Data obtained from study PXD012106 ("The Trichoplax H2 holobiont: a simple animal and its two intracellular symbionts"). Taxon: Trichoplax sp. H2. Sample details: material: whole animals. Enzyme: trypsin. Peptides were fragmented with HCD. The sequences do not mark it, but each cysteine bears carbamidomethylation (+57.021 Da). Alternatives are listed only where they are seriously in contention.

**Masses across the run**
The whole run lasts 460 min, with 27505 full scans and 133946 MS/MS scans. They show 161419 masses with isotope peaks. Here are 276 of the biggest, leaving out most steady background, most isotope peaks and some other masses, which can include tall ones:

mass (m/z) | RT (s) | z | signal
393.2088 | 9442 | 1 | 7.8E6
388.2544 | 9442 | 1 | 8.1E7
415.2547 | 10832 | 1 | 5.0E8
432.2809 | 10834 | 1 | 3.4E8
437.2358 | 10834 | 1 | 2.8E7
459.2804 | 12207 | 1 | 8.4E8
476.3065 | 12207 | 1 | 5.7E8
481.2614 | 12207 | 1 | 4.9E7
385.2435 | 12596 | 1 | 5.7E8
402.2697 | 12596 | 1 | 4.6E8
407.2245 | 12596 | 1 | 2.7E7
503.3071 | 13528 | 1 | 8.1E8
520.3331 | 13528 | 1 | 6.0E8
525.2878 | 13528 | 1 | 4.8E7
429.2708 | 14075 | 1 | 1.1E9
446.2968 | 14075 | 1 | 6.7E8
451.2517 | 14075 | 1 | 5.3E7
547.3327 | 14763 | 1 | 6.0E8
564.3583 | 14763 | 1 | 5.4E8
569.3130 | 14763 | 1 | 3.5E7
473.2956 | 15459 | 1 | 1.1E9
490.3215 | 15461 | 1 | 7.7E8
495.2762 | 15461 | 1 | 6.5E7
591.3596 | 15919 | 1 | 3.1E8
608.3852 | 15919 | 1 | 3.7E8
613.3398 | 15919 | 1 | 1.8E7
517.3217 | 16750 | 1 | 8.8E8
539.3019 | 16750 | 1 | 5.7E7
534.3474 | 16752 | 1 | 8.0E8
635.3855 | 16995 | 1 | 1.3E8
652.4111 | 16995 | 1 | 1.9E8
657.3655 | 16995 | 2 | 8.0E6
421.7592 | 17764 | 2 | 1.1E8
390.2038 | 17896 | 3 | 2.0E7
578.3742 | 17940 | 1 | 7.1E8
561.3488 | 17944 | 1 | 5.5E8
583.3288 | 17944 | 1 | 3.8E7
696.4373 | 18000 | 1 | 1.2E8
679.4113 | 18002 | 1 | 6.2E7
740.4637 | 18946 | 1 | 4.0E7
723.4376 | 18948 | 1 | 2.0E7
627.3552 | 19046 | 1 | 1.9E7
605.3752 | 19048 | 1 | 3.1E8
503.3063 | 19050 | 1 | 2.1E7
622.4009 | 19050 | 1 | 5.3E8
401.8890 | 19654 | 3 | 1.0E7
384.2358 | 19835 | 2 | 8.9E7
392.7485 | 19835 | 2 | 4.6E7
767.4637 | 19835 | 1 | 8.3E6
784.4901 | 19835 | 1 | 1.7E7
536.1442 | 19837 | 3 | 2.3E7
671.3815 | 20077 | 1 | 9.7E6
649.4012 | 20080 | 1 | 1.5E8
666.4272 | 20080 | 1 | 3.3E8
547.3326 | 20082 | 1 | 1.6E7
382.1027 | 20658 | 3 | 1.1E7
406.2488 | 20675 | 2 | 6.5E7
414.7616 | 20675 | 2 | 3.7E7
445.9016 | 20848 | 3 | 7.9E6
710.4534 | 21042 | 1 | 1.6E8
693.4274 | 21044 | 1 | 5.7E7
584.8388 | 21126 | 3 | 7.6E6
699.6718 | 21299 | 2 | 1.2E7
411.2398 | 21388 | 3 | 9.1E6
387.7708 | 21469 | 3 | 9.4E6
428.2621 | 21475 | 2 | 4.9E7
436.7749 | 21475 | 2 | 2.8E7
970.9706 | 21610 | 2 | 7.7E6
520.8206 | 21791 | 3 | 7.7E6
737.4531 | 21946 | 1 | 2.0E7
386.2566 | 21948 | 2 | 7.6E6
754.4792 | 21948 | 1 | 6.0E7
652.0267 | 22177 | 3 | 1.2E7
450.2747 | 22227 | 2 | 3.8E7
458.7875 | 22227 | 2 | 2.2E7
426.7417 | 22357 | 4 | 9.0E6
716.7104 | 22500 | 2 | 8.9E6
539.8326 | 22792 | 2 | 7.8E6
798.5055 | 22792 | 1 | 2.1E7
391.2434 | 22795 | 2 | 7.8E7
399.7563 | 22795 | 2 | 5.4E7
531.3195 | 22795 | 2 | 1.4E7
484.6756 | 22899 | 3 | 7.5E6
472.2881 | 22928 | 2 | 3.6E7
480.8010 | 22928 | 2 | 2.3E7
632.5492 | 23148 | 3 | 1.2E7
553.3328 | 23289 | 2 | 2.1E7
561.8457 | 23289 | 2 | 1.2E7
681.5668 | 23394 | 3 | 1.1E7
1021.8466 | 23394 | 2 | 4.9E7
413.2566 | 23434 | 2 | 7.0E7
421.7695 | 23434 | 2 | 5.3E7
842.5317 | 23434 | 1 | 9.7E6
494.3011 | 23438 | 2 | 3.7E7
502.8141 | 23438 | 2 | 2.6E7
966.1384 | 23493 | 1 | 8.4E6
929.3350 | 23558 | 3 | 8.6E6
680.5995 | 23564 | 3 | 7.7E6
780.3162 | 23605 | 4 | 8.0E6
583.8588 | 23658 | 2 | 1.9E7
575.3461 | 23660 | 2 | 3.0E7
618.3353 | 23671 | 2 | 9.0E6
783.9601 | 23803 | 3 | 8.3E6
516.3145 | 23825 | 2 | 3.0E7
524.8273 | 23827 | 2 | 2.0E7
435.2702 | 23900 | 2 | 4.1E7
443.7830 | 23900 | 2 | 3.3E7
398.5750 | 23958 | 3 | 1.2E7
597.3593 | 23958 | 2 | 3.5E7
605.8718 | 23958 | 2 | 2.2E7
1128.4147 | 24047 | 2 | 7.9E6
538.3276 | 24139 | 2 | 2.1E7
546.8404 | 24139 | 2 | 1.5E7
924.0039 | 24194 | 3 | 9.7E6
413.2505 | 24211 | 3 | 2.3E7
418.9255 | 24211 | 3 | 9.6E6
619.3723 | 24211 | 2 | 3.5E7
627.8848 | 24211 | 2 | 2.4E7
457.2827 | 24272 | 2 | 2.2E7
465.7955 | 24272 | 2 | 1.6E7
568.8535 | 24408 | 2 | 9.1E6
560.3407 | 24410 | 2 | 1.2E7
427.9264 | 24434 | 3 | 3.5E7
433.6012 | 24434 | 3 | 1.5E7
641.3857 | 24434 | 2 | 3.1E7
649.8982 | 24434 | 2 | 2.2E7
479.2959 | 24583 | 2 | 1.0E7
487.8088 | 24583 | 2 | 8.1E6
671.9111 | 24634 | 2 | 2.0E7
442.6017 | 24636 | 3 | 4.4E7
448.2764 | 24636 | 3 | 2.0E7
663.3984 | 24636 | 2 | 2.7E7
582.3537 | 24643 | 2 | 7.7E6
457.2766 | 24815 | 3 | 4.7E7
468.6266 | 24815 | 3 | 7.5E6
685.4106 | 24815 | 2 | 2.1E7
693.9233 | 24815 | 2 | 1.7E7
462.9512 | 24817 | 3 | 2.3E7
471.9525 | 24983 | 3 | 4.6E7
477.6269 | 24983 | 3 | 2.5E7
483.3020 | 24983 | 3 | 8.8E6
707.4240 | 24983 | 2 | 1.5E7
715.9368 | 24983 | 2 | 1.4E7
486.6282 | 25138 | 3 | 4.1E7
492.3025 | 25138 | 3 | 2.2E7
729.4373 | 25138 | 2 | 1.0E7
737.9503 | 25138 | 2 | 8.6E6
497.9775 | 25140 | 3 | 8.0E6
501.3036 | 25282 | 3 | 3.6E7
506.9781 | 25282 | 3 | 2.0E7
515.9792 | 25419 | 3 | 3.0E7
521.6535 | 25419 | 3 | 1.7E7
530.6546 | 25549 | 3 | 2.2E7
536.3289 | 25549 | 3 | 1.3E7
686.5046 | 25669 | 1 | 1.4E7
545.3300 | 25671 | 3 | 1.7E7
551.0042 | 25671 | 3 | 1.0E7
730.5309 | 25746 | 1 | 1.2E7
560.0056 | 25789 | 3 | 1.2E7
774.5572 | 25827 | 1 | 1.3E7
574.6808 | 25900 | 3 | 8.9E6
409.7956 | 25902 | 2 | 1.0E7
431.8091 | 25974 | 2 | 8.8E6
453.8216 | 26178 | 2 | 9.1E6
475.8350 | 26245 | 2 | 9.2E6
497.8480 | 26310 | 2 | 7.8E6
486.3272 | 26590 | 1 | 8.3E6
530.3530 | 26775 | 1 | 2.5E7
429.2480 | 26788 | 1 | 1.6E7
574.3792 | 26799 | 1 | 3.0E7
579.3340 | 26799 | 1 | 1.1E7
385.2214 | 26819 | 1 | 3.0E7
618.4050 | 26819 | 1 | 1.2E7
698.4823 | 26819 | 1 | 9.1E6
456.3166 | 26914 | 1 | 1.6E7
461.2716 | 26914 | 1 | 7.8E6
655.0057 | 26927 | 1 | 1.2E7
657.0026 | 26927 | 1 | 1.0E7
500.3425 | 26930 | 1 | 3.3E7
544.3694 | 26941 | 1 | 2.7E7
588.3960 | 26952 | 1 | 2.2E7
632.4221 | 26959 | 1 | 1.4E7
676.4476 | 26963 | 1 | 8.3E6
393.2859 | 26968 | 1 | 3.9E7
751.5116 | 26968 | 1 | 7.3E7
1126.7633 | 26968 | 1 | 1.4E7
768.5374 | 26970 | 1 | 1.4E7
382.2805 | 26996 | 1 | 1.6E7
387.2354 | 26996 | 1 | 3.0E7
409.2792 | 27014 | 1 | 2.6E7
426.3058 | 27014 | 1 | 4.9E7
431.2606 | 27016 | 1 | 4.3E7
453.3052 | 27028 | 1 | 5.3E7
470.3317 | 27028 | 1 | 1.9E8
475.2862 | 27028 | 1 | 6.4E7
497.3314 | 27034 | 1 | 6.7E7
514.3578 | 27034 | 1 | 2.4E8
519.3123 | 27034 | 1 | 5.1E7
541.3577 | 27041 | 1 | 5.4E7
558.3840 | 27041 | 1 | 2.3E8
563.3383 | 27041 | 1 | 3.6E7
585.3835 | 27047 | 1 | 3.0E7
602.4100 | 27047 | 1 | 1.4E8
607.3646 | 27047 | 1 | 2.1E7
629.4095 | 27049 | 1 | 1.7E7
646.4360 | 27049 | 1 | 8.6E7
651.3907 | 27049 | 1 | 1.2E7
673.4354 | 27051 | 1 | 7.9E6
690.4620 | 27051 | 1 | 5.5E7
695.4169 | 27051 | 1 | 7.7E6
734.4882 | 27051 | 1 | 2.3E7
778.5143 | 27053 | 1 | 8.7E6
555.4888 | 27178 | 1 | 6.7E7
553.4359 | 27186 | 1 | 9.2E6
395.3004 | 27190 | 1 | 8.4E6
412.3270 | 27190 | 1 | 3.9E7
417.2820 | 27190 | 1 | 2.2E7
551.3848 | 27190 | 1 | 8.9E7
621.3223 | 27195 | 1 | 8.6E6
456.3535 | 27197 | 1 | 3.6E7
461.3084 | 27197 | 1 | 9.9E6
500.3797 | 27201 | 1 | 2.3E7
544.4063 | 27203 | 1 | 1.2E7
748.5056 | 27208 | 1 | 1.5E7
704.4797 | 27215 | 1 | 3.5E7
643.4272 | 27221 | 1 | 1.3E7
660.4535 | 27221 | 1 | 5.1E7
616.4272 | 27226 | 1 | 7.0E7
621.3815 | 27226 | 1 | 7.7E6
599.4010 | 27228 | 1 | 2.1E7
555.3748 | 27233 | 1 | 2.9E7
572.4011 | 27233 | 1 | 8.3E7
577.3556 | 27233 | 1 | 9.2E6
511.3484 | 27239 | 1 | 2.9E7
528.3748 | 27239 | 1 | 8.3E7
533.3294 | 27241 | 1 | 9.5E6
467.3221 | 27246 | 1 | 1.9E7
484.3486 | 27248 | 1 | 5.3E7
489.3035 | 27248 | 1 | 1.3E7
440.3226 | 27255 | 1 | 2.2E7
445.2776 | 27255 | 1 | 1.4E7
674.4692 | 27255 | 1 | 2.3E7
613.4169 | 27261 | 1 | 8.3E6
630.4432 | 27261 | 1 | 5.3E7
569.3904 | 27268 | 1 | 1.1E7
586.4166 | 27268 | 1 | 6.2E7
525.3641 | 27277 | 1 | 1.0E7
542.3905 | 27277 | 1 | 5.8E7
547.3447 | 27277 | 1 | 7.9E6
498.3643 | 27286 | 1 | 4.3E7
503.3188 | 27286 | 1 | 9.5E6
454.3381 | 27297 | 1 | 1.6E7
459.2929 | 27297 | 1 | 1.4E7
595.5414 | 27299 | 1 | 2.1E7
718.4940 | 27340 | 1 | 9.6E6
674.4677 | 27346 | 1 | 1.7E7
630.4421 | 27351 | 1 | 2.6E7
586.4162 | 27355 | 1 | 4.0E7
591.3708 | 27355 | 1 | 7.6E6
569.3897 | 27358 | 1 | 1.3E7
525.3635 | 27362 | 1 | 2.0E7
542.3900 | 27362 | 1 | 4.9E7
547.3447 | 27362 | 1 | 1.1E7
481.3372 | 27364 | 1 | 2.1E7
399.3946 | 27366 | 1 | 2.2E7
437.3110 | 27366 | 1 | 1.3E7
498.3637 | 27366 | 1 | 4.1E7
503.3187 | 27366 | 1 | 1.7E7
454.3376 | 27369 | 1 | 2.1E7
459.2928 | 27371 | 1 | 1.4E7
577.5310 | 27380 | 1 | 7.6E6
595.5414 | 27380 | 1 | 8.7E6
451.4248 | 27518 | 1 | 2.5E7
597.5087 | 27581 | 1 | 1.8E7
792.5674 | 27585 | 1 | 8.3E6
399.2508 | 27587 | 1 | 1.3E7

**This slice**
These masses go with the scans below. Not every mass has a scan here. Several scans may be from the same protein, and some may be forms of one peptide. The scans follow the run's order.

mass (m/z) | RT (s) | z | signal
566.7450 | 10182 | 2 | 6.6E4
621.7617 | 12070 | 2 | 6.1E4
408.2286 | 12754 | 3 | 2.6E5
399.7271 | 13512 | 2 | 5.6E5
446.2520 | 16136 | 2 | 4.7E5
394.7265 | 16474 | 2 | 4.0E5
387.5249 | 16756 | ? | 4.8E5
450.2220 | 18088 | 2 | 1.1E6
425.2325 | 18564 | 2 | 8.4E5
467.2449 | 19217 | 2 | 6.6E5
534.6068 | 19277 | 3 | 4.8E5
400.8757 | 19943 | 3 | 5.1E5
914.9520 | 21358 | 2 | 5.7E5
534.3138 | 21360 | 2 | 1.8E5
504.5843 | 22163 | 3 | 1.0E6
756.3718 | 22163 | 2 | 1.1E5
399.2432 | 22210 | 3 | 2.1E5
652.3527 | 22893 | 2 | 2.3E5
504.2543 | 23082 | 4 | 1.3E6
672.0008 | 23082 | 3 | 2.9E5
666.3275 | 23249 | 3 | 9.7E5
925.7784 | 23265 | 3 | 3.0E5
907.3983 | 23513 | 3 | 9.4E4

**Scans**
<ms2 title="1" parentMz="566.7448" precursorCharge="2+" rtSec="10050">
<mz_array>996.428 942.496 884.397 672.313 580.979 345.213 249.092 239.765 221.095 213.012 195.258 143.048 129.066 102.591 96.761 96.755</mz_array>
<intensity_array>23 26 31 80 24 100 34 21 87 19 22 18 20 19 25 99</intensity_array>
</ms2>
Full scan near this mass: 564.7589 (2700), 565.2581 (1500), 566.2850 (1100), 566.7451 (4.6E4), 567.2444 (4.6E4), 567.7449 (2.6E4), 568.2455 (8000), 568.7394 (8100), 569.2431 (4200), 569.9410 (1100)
Peptide: M[Oxidation]TPDPDDPTK - 0.90
Source protein: glutamate carboxypeptidase II (TRIADDRAFT_64334, B3SAI0, Trichoplax adhaerens)
Matched peaks:
221.095	a2
249.092	b2
345.213	y3
672.313	y6
884.397	y8

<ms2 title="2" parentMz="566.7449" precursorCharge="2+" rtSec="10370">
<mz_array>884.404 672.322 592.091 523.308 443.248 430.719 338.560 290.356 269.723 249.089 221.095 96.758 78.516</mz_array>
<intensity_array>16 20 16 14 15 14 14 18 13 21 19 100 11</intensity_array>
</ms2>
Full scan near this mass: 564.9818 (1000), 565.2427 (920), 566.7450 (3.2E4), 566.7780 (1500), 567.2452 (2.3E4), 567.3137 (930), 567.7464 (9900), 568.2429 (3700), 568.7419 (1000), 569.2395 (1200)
The same precursor as scan 1, but 5 min later. The peaks in common include scan 1's b2, y6 and y8.
Peptide: M[Oxidation]TPDPDDPTK - 0.60; alternatively none of these - 0.40
Source protein: glutamate carboxypeptidase II (TRIADDRAFT_64334, B3SAI0, Trichoplax adhaerens), if the peptide is right
Matched peaks:
221.095	a2
249.089	b2
672.322	y6
884.404	y8

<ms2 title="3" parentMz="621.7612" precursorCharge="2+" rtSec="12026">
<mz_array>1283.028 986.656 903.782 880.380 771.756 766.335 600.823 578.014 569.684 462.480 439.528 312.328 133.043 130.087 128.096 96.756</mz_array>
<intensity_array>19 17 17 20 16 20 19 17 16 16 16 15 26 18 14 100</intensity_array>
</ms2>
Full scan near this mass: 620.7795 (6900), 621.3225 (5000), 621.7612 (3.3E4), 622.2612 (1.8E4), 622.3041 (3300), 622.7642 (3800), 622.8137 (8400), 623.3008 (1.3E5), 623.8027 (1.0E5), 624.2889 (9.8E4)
Peptide: TTCNFNTNDR - 0.60; alternatively none of these - 0.40
Source protein: Fibrinogen C-terminal domain-containing protein (TRIADDRAFT_61683, B3SBN9, Trichoplax adhaerens), if the peptide is right
Matched peaks:
133.043	immonium C(cam)
766.335	y6
880.380	y7

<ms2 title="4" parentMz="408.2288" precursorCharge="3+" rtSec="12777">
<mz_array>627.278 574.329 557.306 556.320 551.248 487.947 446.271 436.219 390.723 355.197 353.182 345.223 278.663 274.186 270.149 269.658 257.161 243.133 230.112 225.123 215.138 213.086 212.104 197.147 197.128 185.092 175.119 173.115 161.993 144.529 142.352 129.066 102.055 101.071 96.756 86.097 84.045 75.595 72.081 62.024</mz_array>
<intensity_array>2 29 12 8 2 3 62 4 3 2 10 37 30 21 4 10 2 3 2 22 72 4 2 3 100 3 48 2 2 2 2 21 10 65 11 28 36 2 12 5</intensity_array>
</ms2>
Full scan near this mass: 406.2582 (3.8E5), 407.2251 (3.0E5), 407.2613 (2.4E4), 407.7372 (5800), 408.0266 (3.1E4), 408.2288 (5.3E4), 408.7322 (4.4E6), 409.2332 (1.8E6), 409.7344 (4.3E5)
Peptide: QMGHPIITVAR - 0.80; alternatively none of these - 0.20
Source protein: glutamyl aminopeptidase (TRIADDRAFT_63839, B3RUZ0, Trichoplax adhaerens), if the peptide is right
Matched peaks:
72.081	immonium V
84.045	immonium Q-NH3
86.097	immonium L/I
101.071	a1
173.115	y3++
175.119	y1
345.223	y3
446.271	y4

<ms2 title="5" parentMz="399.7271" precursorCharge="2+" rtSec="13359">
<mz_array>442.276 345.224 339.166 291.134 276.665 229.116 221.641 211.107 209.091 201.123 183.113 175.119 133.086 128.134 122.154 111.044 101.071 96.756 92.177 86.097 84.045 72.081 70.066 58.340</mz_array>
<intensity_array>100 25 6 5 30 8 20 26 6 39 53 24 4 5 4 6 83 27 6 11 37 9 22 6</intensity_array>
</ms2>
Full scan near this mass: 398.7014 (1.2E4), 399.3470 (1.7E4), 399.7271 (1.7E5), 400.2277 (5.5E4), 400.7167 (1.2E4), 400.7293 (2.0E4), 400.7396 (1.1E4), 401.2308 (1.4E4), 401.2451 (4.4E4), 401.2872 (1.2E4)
Peptide: EVQPGLR - 0.90
Source protein: glutamyl aminopeptidase (TRIADDRAFT_63839, B3RUZ0, Trichoplax adhaerens)
Matched peaks:
70.066	immonium P
72.081	immonium V
84.045	immonium E-H2O
86.097	immonium L/I
101.071	immonium Q
175.119	y1
201.123	a2
211.107	b2-H2O
221.641	y4++
229.116	b2
339.166	b3-H2O
345.224	y3
442.276	y4

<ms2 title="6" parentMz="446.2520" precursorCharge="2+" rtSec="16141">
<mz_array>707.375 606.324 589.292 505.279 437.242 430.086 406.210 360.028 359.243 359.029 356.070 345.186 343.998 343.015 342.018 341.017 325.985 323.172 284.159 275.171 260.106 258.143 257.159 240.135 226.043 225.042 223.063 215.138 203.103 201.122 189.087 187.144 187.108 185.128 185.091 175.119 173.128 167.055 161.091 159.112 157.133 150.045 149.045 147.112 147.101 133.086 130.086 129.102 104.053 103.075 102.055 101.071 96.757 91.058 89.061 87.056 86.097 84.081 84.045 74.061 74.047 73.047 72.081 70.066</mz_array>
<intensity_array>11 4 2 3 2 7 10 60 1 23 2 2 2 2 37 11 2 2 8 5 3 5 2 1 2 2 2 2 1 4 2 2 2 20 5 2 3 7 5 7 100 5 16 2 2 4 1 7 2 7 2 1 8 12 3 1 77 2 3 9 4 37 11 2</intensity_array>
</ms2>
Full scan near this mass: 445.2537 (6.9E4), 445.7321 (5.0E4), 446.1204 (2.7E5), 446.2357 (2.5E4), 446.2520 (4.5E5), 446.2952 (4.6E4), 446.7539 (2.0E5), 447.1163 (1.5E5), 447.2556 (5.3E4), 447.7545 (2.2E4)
Peptide: AITTVMQK - 0.99
Source protein: glutamate carboxypeptidase II (TRIADDRAFT_64334, B3SAI0, Trichoplax adhaerens)
Matched peaks:
72.081	immonium V
74.061	immonium T
84.045	immonium Q-NH3
84.081	immonium K-NH3
86.097	immonium L/I
101.071	immonium Q
104.053	immonium M
129.102	y1-H2O
130.086	y1-NH3
147.112	y1
157.133	a2
173.128	internal TV-CO
185.091	internal TT-H2O
185.128	b2
187.144	internal IT-CO
201.122	internal TV
203.103	internal TT
215.138	internal IT
257.159	y2-H2O
258.143	y2-NH3
260.106	internal MQ
275.171	y2
345.186	y6-H2O++
406.210	y3
437.242	parent-H2O++
505.279	y4
606.324	y5
707.375	y6

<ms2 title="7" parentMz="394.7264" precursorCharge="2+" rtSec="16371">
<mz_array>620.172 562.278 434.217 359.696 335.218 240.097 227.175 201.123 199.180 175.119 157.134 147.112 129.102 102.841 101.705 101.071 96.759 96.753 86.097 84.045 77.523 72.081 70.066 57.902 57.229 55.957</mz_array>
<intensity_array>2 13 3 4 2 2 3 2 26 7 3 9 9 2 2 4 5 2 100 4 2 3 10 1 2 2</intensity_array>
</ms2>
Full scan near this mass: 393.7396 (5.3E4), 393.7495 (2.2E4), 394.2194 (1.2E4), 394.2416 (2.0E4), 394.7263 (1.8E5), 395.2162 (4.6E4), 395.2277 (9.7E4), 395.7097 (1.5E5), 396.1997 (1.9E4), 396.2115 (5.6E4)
Peptide: none found

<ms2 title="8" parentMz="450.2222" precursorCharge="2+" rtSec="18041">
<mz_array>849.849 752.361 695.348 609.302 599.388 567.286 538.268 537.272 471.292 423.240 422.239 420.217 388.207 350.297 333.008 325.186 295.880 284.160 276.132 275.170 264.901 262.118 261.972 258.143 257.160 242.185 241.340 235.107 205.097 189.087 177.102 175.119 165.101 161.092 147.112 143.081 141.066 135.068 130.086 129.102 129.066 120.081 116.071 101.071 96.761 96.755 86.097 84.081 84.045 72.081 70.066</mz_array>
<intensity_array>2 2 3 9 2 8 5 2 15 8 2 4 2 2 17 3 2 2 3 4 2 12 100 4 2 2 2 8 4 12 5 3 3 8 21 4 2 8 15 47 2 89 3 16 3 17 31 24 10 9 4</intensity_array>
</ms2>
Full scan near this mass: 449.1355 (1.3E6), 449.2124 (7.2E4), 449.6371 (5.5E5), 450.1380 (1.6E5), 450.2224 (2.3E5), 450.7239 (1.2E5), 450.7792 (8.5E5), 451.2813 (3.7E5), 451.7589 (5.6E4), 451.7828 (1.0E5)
Peptide: FGGAFTGSR - 0.99
Source protein: glutamate carboxypeptidase II (TRIADDRAFT_64334, B3SAI0, Trichoplax adhaerens)
Matched peaks:
120.081	immonium F
175.119	y1
177.102	a2
205.097	b2
262.118	b3
276.132	internal GAF
420.217	y4
567.286	y5
695.348	y7
752.361	y8

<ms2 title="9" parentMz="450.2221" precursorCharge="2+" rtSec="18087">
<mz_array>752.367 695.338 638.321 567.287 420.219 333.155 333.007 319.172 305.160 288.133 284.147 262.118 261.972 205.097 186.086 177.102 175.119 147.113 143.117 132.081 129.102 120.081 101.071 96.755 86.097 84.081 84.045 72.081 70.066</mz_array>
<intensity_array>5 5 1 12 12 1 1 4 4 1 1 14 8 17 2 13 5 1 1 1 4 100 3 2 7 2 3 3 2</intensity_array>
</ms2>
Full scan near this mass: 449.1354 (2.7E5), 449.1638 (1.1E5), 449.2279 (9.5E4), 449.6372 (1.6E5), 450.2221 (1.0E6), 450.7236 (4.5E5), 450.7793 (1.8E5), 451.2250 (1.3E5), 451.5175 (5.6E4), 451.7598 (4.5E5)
The same precursor as scan 8. The peaks in common include scan 8's b2, b3, y1, y4, y5 and y8.
Peptide: FGGAFTGSR - 0.99
Source protein: glutamate carboxypeptidase II (TRIADDRAFT_64334, B3SAI0, Trichoplax adhaerens)
Matched peaks:
120.081	immonium F
175.119	y1
177.102	a2
186.086	internal GGA
205.097	b2
262.118	b3
284.147	y5++
305.160	a4
319.172	y3
333.155	b4
420.219	y4
567.287	y5
638.321	y6
752.367	y8

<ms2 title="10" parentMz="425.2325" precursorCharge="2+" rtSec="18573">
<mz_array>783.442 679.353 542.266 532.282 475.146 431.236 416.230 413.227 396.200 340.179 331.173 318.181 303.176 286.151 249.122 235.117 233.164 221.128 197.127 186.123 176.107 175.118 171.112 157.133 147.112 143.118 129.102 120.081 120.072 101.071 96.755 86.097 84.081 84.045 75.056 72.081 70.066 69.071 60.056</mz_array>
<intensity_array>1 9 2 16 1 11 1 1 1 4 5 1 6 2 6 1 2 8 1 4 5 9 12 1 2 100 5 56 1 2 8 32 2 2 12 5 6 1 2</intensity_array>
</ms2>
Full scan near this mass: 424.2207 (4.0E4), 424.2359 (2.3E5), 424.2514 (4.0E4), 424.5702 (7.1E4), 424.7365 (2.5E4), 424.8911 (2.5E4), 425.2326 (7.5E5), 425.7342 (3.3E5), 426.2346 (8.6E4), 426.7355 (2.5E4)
Peptide: GIFTQQR - 0.99
Source protein: glutamyl aminopeptidase (TRIADDRAFT_63839, B3RUZ0, Trichoplax adhaerens)
Matched peaks:
84.045	immonium Q-NH3
86.097	immonium L/I
101.071	immonium Q
120.081	immonium F
143.118	a2
171.112	b2
175.118	y1
221.128	internal FT-CO
249.122	internal FT
286.151	y2-NH3
303.176	y2
318.181	b3
331.173	y5-H2O++
340.179	y5++
413.227	y3-H2O
416.230	parent-H2O++
431.236	y3
532.282	y4
679.353	y5

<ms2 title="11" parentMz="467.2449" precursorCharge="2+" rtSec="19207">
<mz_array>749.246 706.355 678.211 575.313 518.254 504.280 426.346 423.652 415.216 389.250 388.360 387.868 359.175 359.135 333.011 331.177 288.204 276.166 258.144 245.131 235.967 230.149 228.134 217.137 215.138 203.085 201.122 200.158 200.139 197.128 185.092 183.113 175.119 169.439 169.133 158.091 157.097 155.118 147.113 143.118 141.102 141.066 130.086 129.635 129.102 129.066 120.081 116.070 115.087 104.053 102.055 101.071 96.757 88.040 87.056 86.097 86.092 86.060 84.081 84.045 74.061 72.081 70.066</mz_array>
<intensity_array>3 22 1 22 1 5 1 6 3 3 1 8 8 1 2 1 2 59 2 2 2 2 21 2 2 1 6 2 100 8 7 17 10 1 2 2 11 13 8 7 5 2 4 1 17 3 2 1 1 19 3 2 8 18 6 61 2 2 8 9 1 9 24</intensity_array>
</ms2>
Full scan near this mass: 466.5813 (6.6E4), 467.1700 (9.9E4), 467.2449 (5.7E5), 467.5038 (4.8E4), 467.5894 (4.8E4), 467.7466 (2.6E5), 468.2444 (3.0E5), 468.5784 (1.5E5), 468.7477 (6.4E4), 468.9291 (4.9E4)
Peptide: NLMALDTR - 0.98
Source protein: glutamyl aminopeptidase (TRIADDRAFT_63839, B3RUZ0, Trichoplax adhaerens)
Matched peaks:
74.061	immonium T
86.097	immonium L/I
87.056	a1
88.040	immonium D
104.053	immonium M
158.091	y1-NH3
175.119	y1
200.139	a2
203.085	internal MA
217.137	internal LM-CO
228.134	b2
245.131	internal LM
276.166	y2
331.177	a3
359.175	b3
504.280	y4
575.313	y5
706.355	y6

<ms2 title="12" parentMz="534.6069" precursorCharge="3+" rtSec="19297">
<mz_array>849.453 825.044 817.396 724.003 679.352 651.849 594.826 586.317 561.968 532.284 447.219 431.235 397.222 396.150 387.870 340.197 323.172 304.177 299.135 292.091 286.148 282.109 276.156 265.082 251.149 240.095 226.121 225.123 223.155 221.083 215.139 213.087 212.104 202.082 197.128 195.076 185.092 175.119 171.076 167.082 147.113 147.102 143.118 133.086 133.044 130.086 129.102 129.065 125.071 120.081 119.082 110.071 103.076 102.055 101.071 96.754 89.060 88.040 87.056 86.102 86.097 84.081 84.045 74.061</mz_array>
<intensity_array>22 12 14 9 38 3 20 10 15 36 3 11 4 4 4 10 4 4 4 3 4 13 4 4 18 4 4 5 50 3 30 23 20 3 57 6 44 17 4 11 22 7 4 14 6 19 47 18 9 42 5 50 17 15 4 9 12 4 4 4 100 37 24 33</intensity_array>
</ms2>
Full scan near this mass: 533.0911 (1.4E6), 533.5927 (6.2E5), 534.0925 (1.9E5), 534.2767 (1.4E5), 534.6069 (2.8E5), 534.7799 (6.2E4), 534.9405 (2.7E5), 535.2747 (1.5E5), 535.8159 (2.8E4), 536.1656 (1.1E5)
Relative to scan 10, the neutral mass is about 752.35 Da heavier. Recurring here: scan 10's y1, y3, y4 and y5.
Peptide: DPSNPNKGIFTQQR - 0.99
Source protein: glutamyl aminopeptidase (TRIADDRAFT_63839, B3RUZ0, Trichoplax adhaerens)
Matched peaks:
74.061	immonium T
84.045	immonium Q-NH3
84.081	immonium K-NH3
86.097	immonium L/I
87.056	immonium N
88.040	a1
101.071	immonium Q
120.081	immonium F
175.119	y1
185.092	a2
195.076	b2-H2O
213.087	b2
282.109	b3-H2O
286.148	y2-NH3
299.135	internal PSN
340.197	internal PNK
396.150	b4-H2O
397.222	internal PNKG
431.235	y3
532.284	y4
586.317	y10-NH3++
594.826	y10++
651.849	y11++
679.352	y5
849.453	y7

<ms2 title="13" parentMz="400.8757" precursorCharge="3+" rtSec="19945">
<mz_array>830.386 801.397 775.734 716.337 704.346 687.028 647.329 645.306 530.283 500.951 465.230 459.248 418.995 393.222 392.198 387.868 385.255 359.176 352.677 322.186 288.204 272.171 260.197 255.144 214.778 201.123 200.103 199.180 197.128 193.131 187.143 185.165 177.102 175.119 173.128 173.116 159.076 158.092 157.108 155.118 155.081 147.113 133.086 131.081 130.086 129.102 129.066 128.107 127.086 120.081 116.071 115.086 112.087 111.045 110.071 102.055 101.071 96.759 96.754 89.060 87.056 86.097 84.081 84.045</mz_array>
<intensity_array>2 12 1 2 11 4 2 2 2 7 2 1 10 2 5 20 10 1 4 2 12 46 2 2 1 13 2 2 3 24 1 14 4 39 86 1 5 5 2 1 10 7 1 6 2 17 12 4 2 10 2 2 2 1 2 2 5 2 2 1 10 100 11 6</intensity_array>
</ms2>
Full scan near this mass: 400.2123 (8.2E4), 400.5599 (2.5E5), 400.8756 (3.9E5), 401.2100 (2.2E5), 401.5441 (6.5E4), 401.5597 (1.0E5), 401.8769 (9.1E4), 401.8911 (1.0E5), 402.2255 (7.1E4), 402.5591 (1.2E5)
Peptide: SIAGAPGSTHFR - 0.99
Source protein: Fibrinogen C-terminal domain-containing protein (TRIADDRAFT_61683, B3SBN9, Trichoplax adhaerens)
Matched peaks:
86.097	immonium L/I
101.071	internal AG-CO
110.071	immonium H
112.087	immonium R-NH3
120.081	immonium F
127.086	internal PG-CO
129.066	internal AG
155.081	internal PG
157.108	y1-H2O
158.092	y1-NH3
173.128	a2
175.119	y1
200.103	internal AGA
201.123	b2
322.186	y2
352.677	y6++
392.198	y7-H2O++
459.248	y3
465.230	y9++
647.329	y5
704.346	y6
801.397	y7

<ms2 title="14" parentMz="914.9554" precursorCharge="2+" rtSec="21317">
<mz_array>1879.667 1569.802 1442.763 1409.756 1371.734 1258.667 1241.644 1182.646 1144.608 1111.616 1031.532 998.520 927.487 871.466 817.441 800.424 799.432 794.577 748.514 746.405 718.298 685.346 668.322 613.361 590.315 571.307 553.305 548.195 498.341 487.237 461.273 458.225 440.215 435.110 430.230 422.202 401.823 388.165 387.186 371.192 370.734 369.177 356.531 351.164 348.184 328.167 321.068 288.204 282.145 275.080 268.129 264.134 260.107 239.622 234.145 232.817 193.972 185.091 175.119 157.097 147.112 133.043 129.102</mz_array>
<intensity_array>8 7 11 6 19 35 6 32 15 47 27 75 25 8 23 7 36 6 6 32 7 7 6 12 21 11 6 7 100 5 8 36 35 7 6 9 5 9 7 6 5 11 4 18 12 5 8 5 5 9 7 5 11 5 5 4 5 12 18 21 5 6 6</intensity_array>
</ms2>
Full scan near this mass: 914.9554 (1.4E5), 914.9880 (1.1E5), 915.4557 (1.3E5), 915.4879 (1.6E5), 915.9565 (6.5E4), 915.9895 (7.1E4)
Peptide: VCCNLALAQADDPILR - 0.99
Source protein: glutamate carboxypeptidase II (TRIADDRAFT_64334, B3SAI0, Trichoplax adhaerens)
Matched peaks:
133.043	immonium C(cam)
175.119	y1
260.107	b2
275.080	internal CN
288.204	y2
321.068	internal CC
388.165	internal CNL
435.110	internal CCN
498.341	y4
548.195	internal CCNL
613.361	y5
718.298	b6
799.432	y7
927.487	y8
998.520	y9
1111.616	y10
1182.646	y11
1409.756	y13
1569.802	y14

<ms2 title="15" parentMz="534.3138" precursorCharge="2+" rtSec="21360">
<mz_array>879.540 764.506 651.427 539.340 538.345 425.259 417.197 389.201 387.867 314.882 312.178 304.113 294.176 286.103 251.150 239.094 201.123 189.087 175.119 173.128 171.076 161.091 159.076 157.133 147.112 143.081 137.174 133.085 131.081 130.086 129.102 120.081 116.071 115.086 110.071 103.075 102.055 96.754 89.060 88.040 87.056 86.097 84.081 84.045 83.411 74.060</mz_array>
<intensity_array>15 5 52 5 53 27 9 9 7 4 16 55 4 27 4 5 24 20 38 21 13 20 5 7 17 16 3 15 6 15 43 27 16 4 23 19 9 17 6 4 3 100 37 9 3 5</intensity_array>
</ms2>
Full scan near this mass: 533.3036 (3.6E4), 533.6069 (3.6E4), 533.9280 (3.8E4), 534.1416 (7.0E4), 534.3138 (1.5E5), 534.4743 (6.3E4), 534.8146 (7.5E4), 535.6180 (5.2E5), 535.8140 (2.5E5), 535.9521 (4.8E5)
Peptide: STDIILIHR - 0.99
Source protein: glutamyl aminopeptidase (TRIADDRAFT_63839, B3RUZ0, Trichoplax adhaerens)
Matched peaks:
74.060	immonium T
86.097	immonium L/I
88.040	immonium D
110.071	immonium H
161.091	a2
171.076	b2-H2O
175.119	y1
189.087	b2
251.150	internal IH
286.103	b3-H2O
304.113	b3
312.178	y2
389.201	a4
417.197	b4
425.259	y3
538.345	y4
651.427	y5
764.506	y6
879.540	y7

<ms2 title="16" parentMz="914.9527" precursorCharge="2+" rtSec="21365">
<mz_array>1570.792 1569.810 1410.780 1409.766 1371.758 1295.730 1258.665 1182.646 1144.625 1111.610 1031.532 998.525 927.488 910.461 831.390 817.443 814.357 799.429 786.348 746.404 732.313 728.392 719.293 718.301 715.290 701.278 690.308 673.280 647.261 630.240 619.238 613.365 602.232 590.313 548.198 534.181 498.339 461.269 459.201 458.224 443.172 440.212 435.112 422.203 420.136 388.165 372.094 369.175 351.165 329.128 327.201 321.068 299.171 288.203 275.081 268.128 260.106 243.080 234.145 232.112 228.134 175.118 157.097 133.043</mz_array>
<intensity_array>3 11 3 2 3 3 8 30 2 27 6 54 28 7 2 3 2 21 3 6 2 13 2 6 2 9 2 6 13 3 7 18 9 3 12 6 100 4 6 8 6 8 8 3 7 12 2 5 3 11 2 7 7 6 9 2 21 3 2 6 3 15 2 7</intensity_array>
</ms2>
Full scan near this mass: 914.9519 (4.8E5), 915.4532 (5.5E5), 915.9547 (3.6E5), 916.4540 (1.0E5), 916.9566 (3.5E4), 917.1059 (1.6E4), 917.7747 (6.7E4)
The same precursor as scan 14. Recurring here: that scan's y5, y7, y8, y9, y10, y11, y13 and y14.
Peptide: VCCNLALAQADDPILR - 0.99
Source protein: glutamate carboxypeptidase II (TRIADDRAFT_64334, B3SAI0, Trichoplax adhaerens)
Matched peaks:
133.043	immonium C(cam)
175.118	y1
228.134	internal NL
232.112	a2
260.106	b2
275.081	internal CN
288.203	y2
299.171	internal NLA
321.068	internal CC
388.165	internal CNL
420.136	b3
435.112	internal CCN
459.201	internal CNLA
498.339	y4
534.181	b4
548.198	internal CCNL
613.365	y5
630.240	b5-NH3
647.261	b5
690.308	a6
701.278	b6-NH3
718.301	b6
728.392	y6
799.429	y7
814.357	b7-NH3
831.390	b7
910.461	y8-NH3
927.488	y8
998.525	y9
1111.610	y10
1182.646	y11
1295.730	y12
1409.766	y13
1410.780	y13 M+1
1569.810	y14

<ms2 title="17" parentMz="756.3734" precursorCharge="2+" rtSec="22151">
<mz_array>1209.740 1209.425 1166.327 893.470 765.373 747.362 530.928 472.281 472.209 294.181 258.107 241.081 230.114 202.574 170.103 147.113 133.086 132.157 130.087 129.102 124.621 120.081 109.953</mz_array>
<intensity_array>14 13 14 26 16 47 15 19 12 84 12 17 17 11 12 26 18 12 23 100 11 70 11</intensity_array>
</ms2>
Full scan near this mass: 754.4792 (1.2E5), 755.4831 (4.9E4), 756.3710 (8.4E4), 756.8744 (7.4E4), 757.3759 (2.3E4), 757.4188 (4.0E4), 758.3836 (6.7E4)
Peptide: QEDFVKLENDFK - 0.90
Source protein: glutamate carboxypeptidase II (TRIADDRAFT_64334, B3SAI0, Trichoplax adhaerens)
Matched peaks:
120.081	immonium F
129.102	y1-H2O
130.087	y1-NH3
147.113	y1
230.114	a2
241.081	b2-NH3
258.107	b2
294.181	y2
747.362	b6
765.373	y6
893.470	y7

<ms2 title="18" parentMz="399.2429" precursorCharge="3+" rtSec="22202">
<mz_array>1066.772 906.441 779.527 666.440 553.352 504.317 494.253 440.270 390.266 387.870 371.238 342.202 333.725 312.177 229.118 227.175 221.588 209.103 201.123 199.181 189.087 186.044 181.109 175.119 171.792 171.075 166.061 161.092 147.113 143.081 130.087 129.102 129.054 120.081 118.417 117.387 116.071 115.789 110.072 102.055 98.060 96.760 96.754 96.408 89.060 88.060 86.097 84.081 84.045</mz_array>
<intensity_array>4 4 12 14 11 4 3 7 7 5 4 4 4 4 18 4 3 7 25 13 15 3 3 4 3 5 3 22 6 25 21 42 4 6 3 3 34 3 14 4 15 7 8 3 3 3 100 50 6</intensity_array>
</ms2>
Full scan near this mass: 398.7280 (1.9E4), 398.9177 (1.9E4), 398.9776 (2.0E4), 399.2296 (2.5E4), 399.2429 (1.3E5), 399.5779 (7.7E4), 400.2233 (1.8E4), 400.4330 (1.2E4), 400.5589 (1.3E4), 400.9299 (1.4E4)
Compared with scan 15, this peptide measures about 128.09 Da heavier. Recurring here: that scan's b2. Moved by the same mass: scan 15's y2 to 440.270 (y3 here), y3 to 553.352 (y4 here), y4 to 666.440 (y5 here), y5 to 779.527 (y6 here).
Peptide: STDIILIHRK - 0.99
Source protein: glutamyl aminopeptidase (TRIADDRAFT_63839, B3RUZ0, Trichoplax adhaerens)
Matched peaks:
84.081	immonium K-NH3
86.097	immonium L/I
110.072	immonium H
129.102	y1-H2O
130.087	y1-NH3
147.113	y1
161.092	a2
171.075	b2-H2O
189.087	b2
199.181	internal II-CO
201.123	internal DI-CO
227.175	internal II
229.118	internal DI
333.725	y5++
342.202	internal DII
390.266	y6++
440.270	y3
504.317	y8++
553.352	y4
666.440	y5
779.527	y6

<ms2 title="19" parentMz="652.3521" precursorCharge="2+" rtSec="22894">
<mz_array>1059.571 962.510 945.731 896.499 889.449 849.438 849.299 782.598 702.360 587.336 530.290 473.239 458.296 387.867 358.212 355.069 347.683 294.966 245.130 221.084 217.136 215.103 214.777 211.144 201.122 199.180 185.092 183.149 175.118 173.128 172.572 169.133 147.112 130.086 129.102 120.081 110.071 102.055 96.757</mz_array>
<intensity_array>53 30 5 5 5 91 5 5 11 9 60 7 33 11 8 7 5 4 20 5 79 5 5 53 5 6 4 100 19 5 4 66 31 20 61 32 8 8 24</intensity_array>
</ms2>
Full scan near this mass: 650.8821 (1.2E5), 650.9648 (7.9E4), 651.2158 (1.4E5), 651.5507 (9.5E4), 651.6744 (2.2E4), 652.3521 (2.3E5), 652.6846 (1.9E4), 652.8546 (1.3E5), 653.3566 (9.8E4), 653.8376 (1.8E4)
Peptide: IMPLFDEPTLK - 0.99
Source protein: glutamyl aminopeptidase (TRIADDRAFT_63839, B3RUZ0, Trichoplax adhaerens)
Matched peaks:
102.055	immonium E
120.081	immonium F
129.102	y1-H2O
130.086	y1-NH3
147.112	y1
183.149	internal PL-CO
211.144	internal PL
217.136	a2
245.130	b2
358.212	internal PLF
458.296	y4
473.239	internal PLFD
530.290	y9++
587.336	y5
702.360	y6
849.438	y7
962.510	y8
1059.571	y9

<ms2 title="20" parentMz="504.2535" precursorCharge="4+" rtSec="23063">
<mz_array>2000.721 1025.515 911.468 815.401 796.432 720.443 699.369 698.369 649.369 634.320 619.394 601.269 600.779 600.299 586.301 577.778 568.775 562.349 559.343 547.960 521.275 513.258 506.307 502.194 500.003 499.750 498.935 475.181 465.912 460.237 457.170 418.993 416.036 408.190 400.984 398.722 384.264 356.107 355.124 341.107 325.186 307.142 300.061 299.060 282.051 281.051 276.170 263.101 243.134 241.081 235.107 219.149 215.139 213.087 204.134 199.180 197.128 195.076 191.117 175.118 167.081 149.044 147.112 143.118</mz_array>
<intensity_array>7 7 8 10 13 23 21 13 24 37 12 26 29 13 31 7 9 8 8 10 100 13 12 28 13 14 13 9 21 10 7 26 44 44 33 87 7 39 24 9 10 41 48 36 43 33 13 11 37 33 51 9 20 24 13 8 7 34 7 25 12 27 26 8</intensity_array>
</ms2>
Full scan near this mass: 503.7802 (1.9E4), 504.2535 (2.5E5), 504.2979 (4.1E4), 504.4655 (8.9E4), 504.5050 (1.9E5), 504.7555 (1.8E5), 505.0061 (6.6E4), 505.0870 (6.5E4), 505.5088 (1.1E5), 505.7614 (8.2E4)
Peptide: QEDFVKLENDFKLTCK - 0.99
Source protein: glutamate carboxypeptidase II (TRIADDRAFT_64334, B3SAI0, Trichoplax adhaerens)
Matched peaks:
147.112	y1
197.128	internal LT-H2O
215.139	internal LT
235.107	internal DF-CO
241.081	b2-NH3
243.134	internal LE
263.101	internal DF
276.170	internal FK
307.142	y2
325.186	y5++
355.124	b3-H2O
356.107	b3-NH3
398.722	y6++
408.190	y3
465.912	y11+++
498.935	y12+++
499.750	parent-H2O++++
500.003	parent-NH3++++
502.194	b4-H2O
513.258	y8++
521.275	y4
547.960	y13+++
568.775	y9-H2O++
577.778	y9++
586.301	y14+++
600.779	b10-H2O++
601.269	b5-H2O
634.320	y10++
649.369	y5
698.369	y11++
796.432	y6
911.468	y7
1025.515	y8

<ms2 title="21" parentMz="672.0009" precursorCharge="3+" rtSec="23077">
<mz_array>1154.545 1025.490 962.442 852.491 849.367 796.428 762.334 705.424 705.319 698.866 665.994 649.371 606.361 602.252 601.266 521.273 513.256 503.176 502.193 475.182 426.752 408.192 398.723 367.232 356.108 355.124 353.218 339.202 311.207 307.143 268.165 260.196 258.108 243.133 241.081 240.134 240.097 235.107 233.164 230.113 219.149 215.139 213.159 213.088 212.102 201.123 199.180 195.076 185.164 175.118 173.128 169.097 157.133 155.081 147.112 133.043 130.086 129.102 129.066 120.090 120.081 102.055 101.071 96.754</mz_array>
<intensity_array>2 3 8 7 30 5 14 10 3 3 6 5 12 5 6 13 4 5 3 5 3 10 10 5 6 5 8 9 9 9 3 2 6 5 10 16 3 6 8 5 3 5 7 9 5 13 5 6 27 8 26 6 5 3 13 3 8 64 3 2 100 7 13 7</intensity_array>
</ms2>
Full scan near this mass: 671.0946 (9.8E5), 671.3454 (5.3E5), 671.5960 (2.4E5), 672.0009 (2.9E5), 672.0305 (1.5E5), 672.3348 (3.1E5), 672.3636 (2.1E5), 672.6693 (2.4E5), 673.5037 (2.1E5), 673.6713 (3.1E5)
Same neutral mass as scan 20, at another charge and at about the same time. Shared peaks include scan 20's y1, y2, y3, y4, y5, y6, y6++ and y8++.
Peptide: QEDFVKLENDFKLTCK - 0.99
Source protein: glutamate carboxypeptidase II (TRIADDRAFT_64334, B3SAI0, Trichoplax adhaerens)
Matched peaks:
101.071	a1
102.055	immonium E
120.081	immonium F
129.102	y1-H2O
130.086	y1-NH3
133.043	immonium C(cam)
147.112	y1
215.139	internal LT
230.113	a2
240.097	b2-H2O
241.081	b2-NH3
243.133	internal LE
258.108	b2
307.143	y2
355.124	b3-H2O
356.108	b3-NH3
398.723	y6++
408.192	y3
502.193	b4-H2O
503.176	b4-NH3
513.256	y8++
521.273	y4
601.266	b5-H2O
602.252	b5-NH3
649.371	y5
665.994	parent-H2O+++
796.428	y6
1025.490	y8
1154.545	y9

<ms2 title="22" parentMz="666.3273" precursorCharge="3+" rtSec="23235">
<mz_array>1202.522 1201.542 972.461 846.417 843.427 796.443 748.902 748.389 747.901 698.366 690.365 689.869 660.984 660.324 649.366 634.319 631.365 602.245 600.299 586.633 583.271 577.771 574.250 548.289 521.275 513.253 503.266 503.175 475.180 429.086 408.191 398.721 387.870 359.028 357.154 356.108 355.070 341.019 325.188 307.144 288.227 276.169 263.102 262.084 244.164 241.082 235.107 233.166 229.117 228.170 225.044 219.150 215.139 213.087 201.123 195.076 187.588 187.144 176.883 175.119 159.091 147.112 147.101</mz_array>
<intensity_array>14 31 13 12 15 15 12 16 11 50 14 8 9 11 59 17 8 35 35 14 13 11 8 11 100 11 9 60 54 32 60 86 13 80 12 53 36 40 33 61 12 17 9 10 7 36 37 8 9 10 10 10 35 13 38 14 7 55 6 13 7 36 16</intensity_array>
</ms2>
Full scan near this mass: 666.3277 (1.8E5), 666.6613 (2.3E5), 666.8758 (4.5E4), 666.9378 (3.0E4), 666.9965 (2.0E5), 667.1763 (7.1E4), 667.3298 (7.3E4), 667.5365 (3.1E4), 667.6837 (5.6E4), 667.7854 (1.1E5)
Relative to scan 21, this peptide measures about 17.02 Da lighter. Recurring here: scan 21's y1, y2, y3, y4, y5, y6, y6++ and y8++. Shifted by that mass: scan 21's b2 to 241.082.
Peptide: [Gln->pyro-Glu]-QEDFVKLENDFKLTCK - 0.99
Source protein: glutamate carboxypeptidase II (TRIADDRAFT_64334, B3SAI0, Trichoplax adhaerens)
Matched peaks:
147.112	y1
187.144	internal LT-CO
213.087	a2
215.139	internal LT
228.170	internal VK
235.107	internal DF-CO
241.082	b2
262.084	internal TC
263.102	internal DF
276.169	internal FK
307.144	y2
325.188	y5++
356.108	b3
357.154	b6-NH3++
398.721	y6++
408.191	y3
475.180	a4
503.175	b4
503.266	y4-H2O
513.253	y8++
521.275	y4
574.250	a5
577.771	y9++
602.245	b5
631.365	y5-H2O
634.319	y10++
649.366	y5
660.324	parent-H2O+++
698.366	y11++
747.901	y12++
796.443	y6
843.427	b7
972.461	b8
1201.542	b10

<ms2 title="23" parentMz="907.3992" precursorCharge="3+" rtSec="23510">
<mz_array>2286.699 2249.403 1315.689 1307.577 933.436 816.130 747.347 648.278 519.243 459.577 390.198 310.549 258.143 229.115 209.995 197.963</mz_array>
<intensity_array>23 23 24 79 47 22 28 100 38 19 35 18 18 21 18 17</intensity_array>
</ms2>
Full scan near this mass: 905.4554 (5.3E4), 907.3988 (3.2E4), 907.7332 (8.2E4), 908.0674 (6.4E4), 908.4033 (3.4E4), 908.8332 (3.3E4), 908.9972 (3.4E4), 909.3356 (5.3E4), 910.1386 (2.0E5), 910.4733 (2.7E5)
Peptide: FCSWGAEEYGLIGSTEWVEENEK - 0.90
Source protein: glutamate carboxypeptidase II (TRIADDRAFT_64334, B3SAI0, Trichoplax adhaerens)
Matched peaks:
258.143	y2-H2O
390.198	y3
519.243	y4
648.278	y5
747.347	y6
933.436	y7
1307.577	y11

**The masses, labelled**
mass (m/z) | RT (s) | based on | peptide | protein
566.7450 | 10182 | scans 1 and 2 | M[Oxidation]TPDPDDPTK | glutamate carboxypeptidase II (B3SAI0)
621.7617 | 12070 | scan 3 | TTCNFNTNDR (uncertain) | Fibrinogen C-terminal domain-containing protein (B3SBN9), if the peptide is right
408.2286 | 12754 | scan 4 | QMGHPIITVAR (uncertain) | glutamyl aminopeptidase (B3RUZ0), if the peptide is right
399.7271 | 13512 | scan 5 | EVQPGLR | glutamyl aminopeptidase (B3RUZ0)
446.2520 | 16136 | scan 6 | AITTVMQK | glutamate carboxypeptidase II (B3SAI0)
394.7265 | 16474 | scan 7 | unknown | -
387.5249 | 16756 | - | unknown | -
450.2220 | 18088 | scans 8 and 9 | FGGAFTGSR | glutamate carboxypeptidase II (B3SAI0)
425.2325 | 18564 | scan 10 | GIFTQQR | glutamyl aminopeptidase (B3RUZ0)
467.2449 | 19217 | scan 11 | NLMALDTR | glutamyl aminopeptidase (B3RUZ0)
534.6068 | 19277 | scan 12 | DPSNPNKGIFTQQR | glutamyl aminopeptidase (B3RUZ0)
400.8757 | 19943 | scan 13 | SIAGAPGSTHFR | Fibrinogen C-terminal domain-containing protein (B3SBN9)
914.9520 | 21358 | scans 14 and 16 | VCCNLALAQADDPILR | glutamate carboxypeptidase II (B3SAI0)
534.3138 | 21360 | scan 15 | STDIILIHR | glutamyl aminopeptidase (B3RUZ0)
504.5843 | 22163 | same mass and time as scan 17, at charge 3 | QEDFVKLENDFK | glutamate carboxypeptidase II (B3SAI0)
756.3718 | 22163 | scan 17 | QEDFVKLENDFK | glutamate carboxypeptidase II (B3SAI0)
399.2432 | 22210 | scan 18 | STDIILIHRK | glutamyl aminopeptidase (B3RUZ0)
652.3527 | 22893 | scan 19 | IMPLFDEPTLK | glutamyl aminopeptidase (B3RUZ0)
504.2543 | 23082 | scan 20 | QEDFVKLENDFKLTCK | glutamate carboxypeptidase II (B3SAI0)
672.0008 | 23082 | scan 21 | QEDFVKLENDFKLTCK | glutamate carboxypeptidase II (B3SAI0)
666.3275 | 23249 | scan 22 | [Gln->pyro-Glu]-QEDFVKLENDFKLTCK | glutamate carboxypeptidase II (B3SAI0)
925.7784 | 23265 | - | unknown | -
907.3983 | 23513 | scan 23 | FCSWGAEEYGLIGSTEWVEENEK | glutamate carboxypeptidase II (B3SAI0)

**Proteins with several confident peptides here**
- Scans 1, 6, 8, 9, 14, 16, 17, 20, 21, 22 and 23: 7 peptides of glutamate carboxypeptidase II (TRIADDRAFT_64334, B3SAI0, Trichoplax adhaerens). These scans cover residues 112-127, 258-266, 330-337, 348-370, 410-419 and 506-521 of its 670 residues. Scan 2 may belong here too.
- Scans 5, 10, 11, 12, 15, 18 and 19: 7 peptides of glutamyl aminopeptidase (TRIADDRAFT_63839, B3RUZ0, Trichoplax adhaerens). These scans cover residues 149-158, 252-262, 434-440, 545-558 and 650-657 of its 671 residues. Scan 4 may belong here too.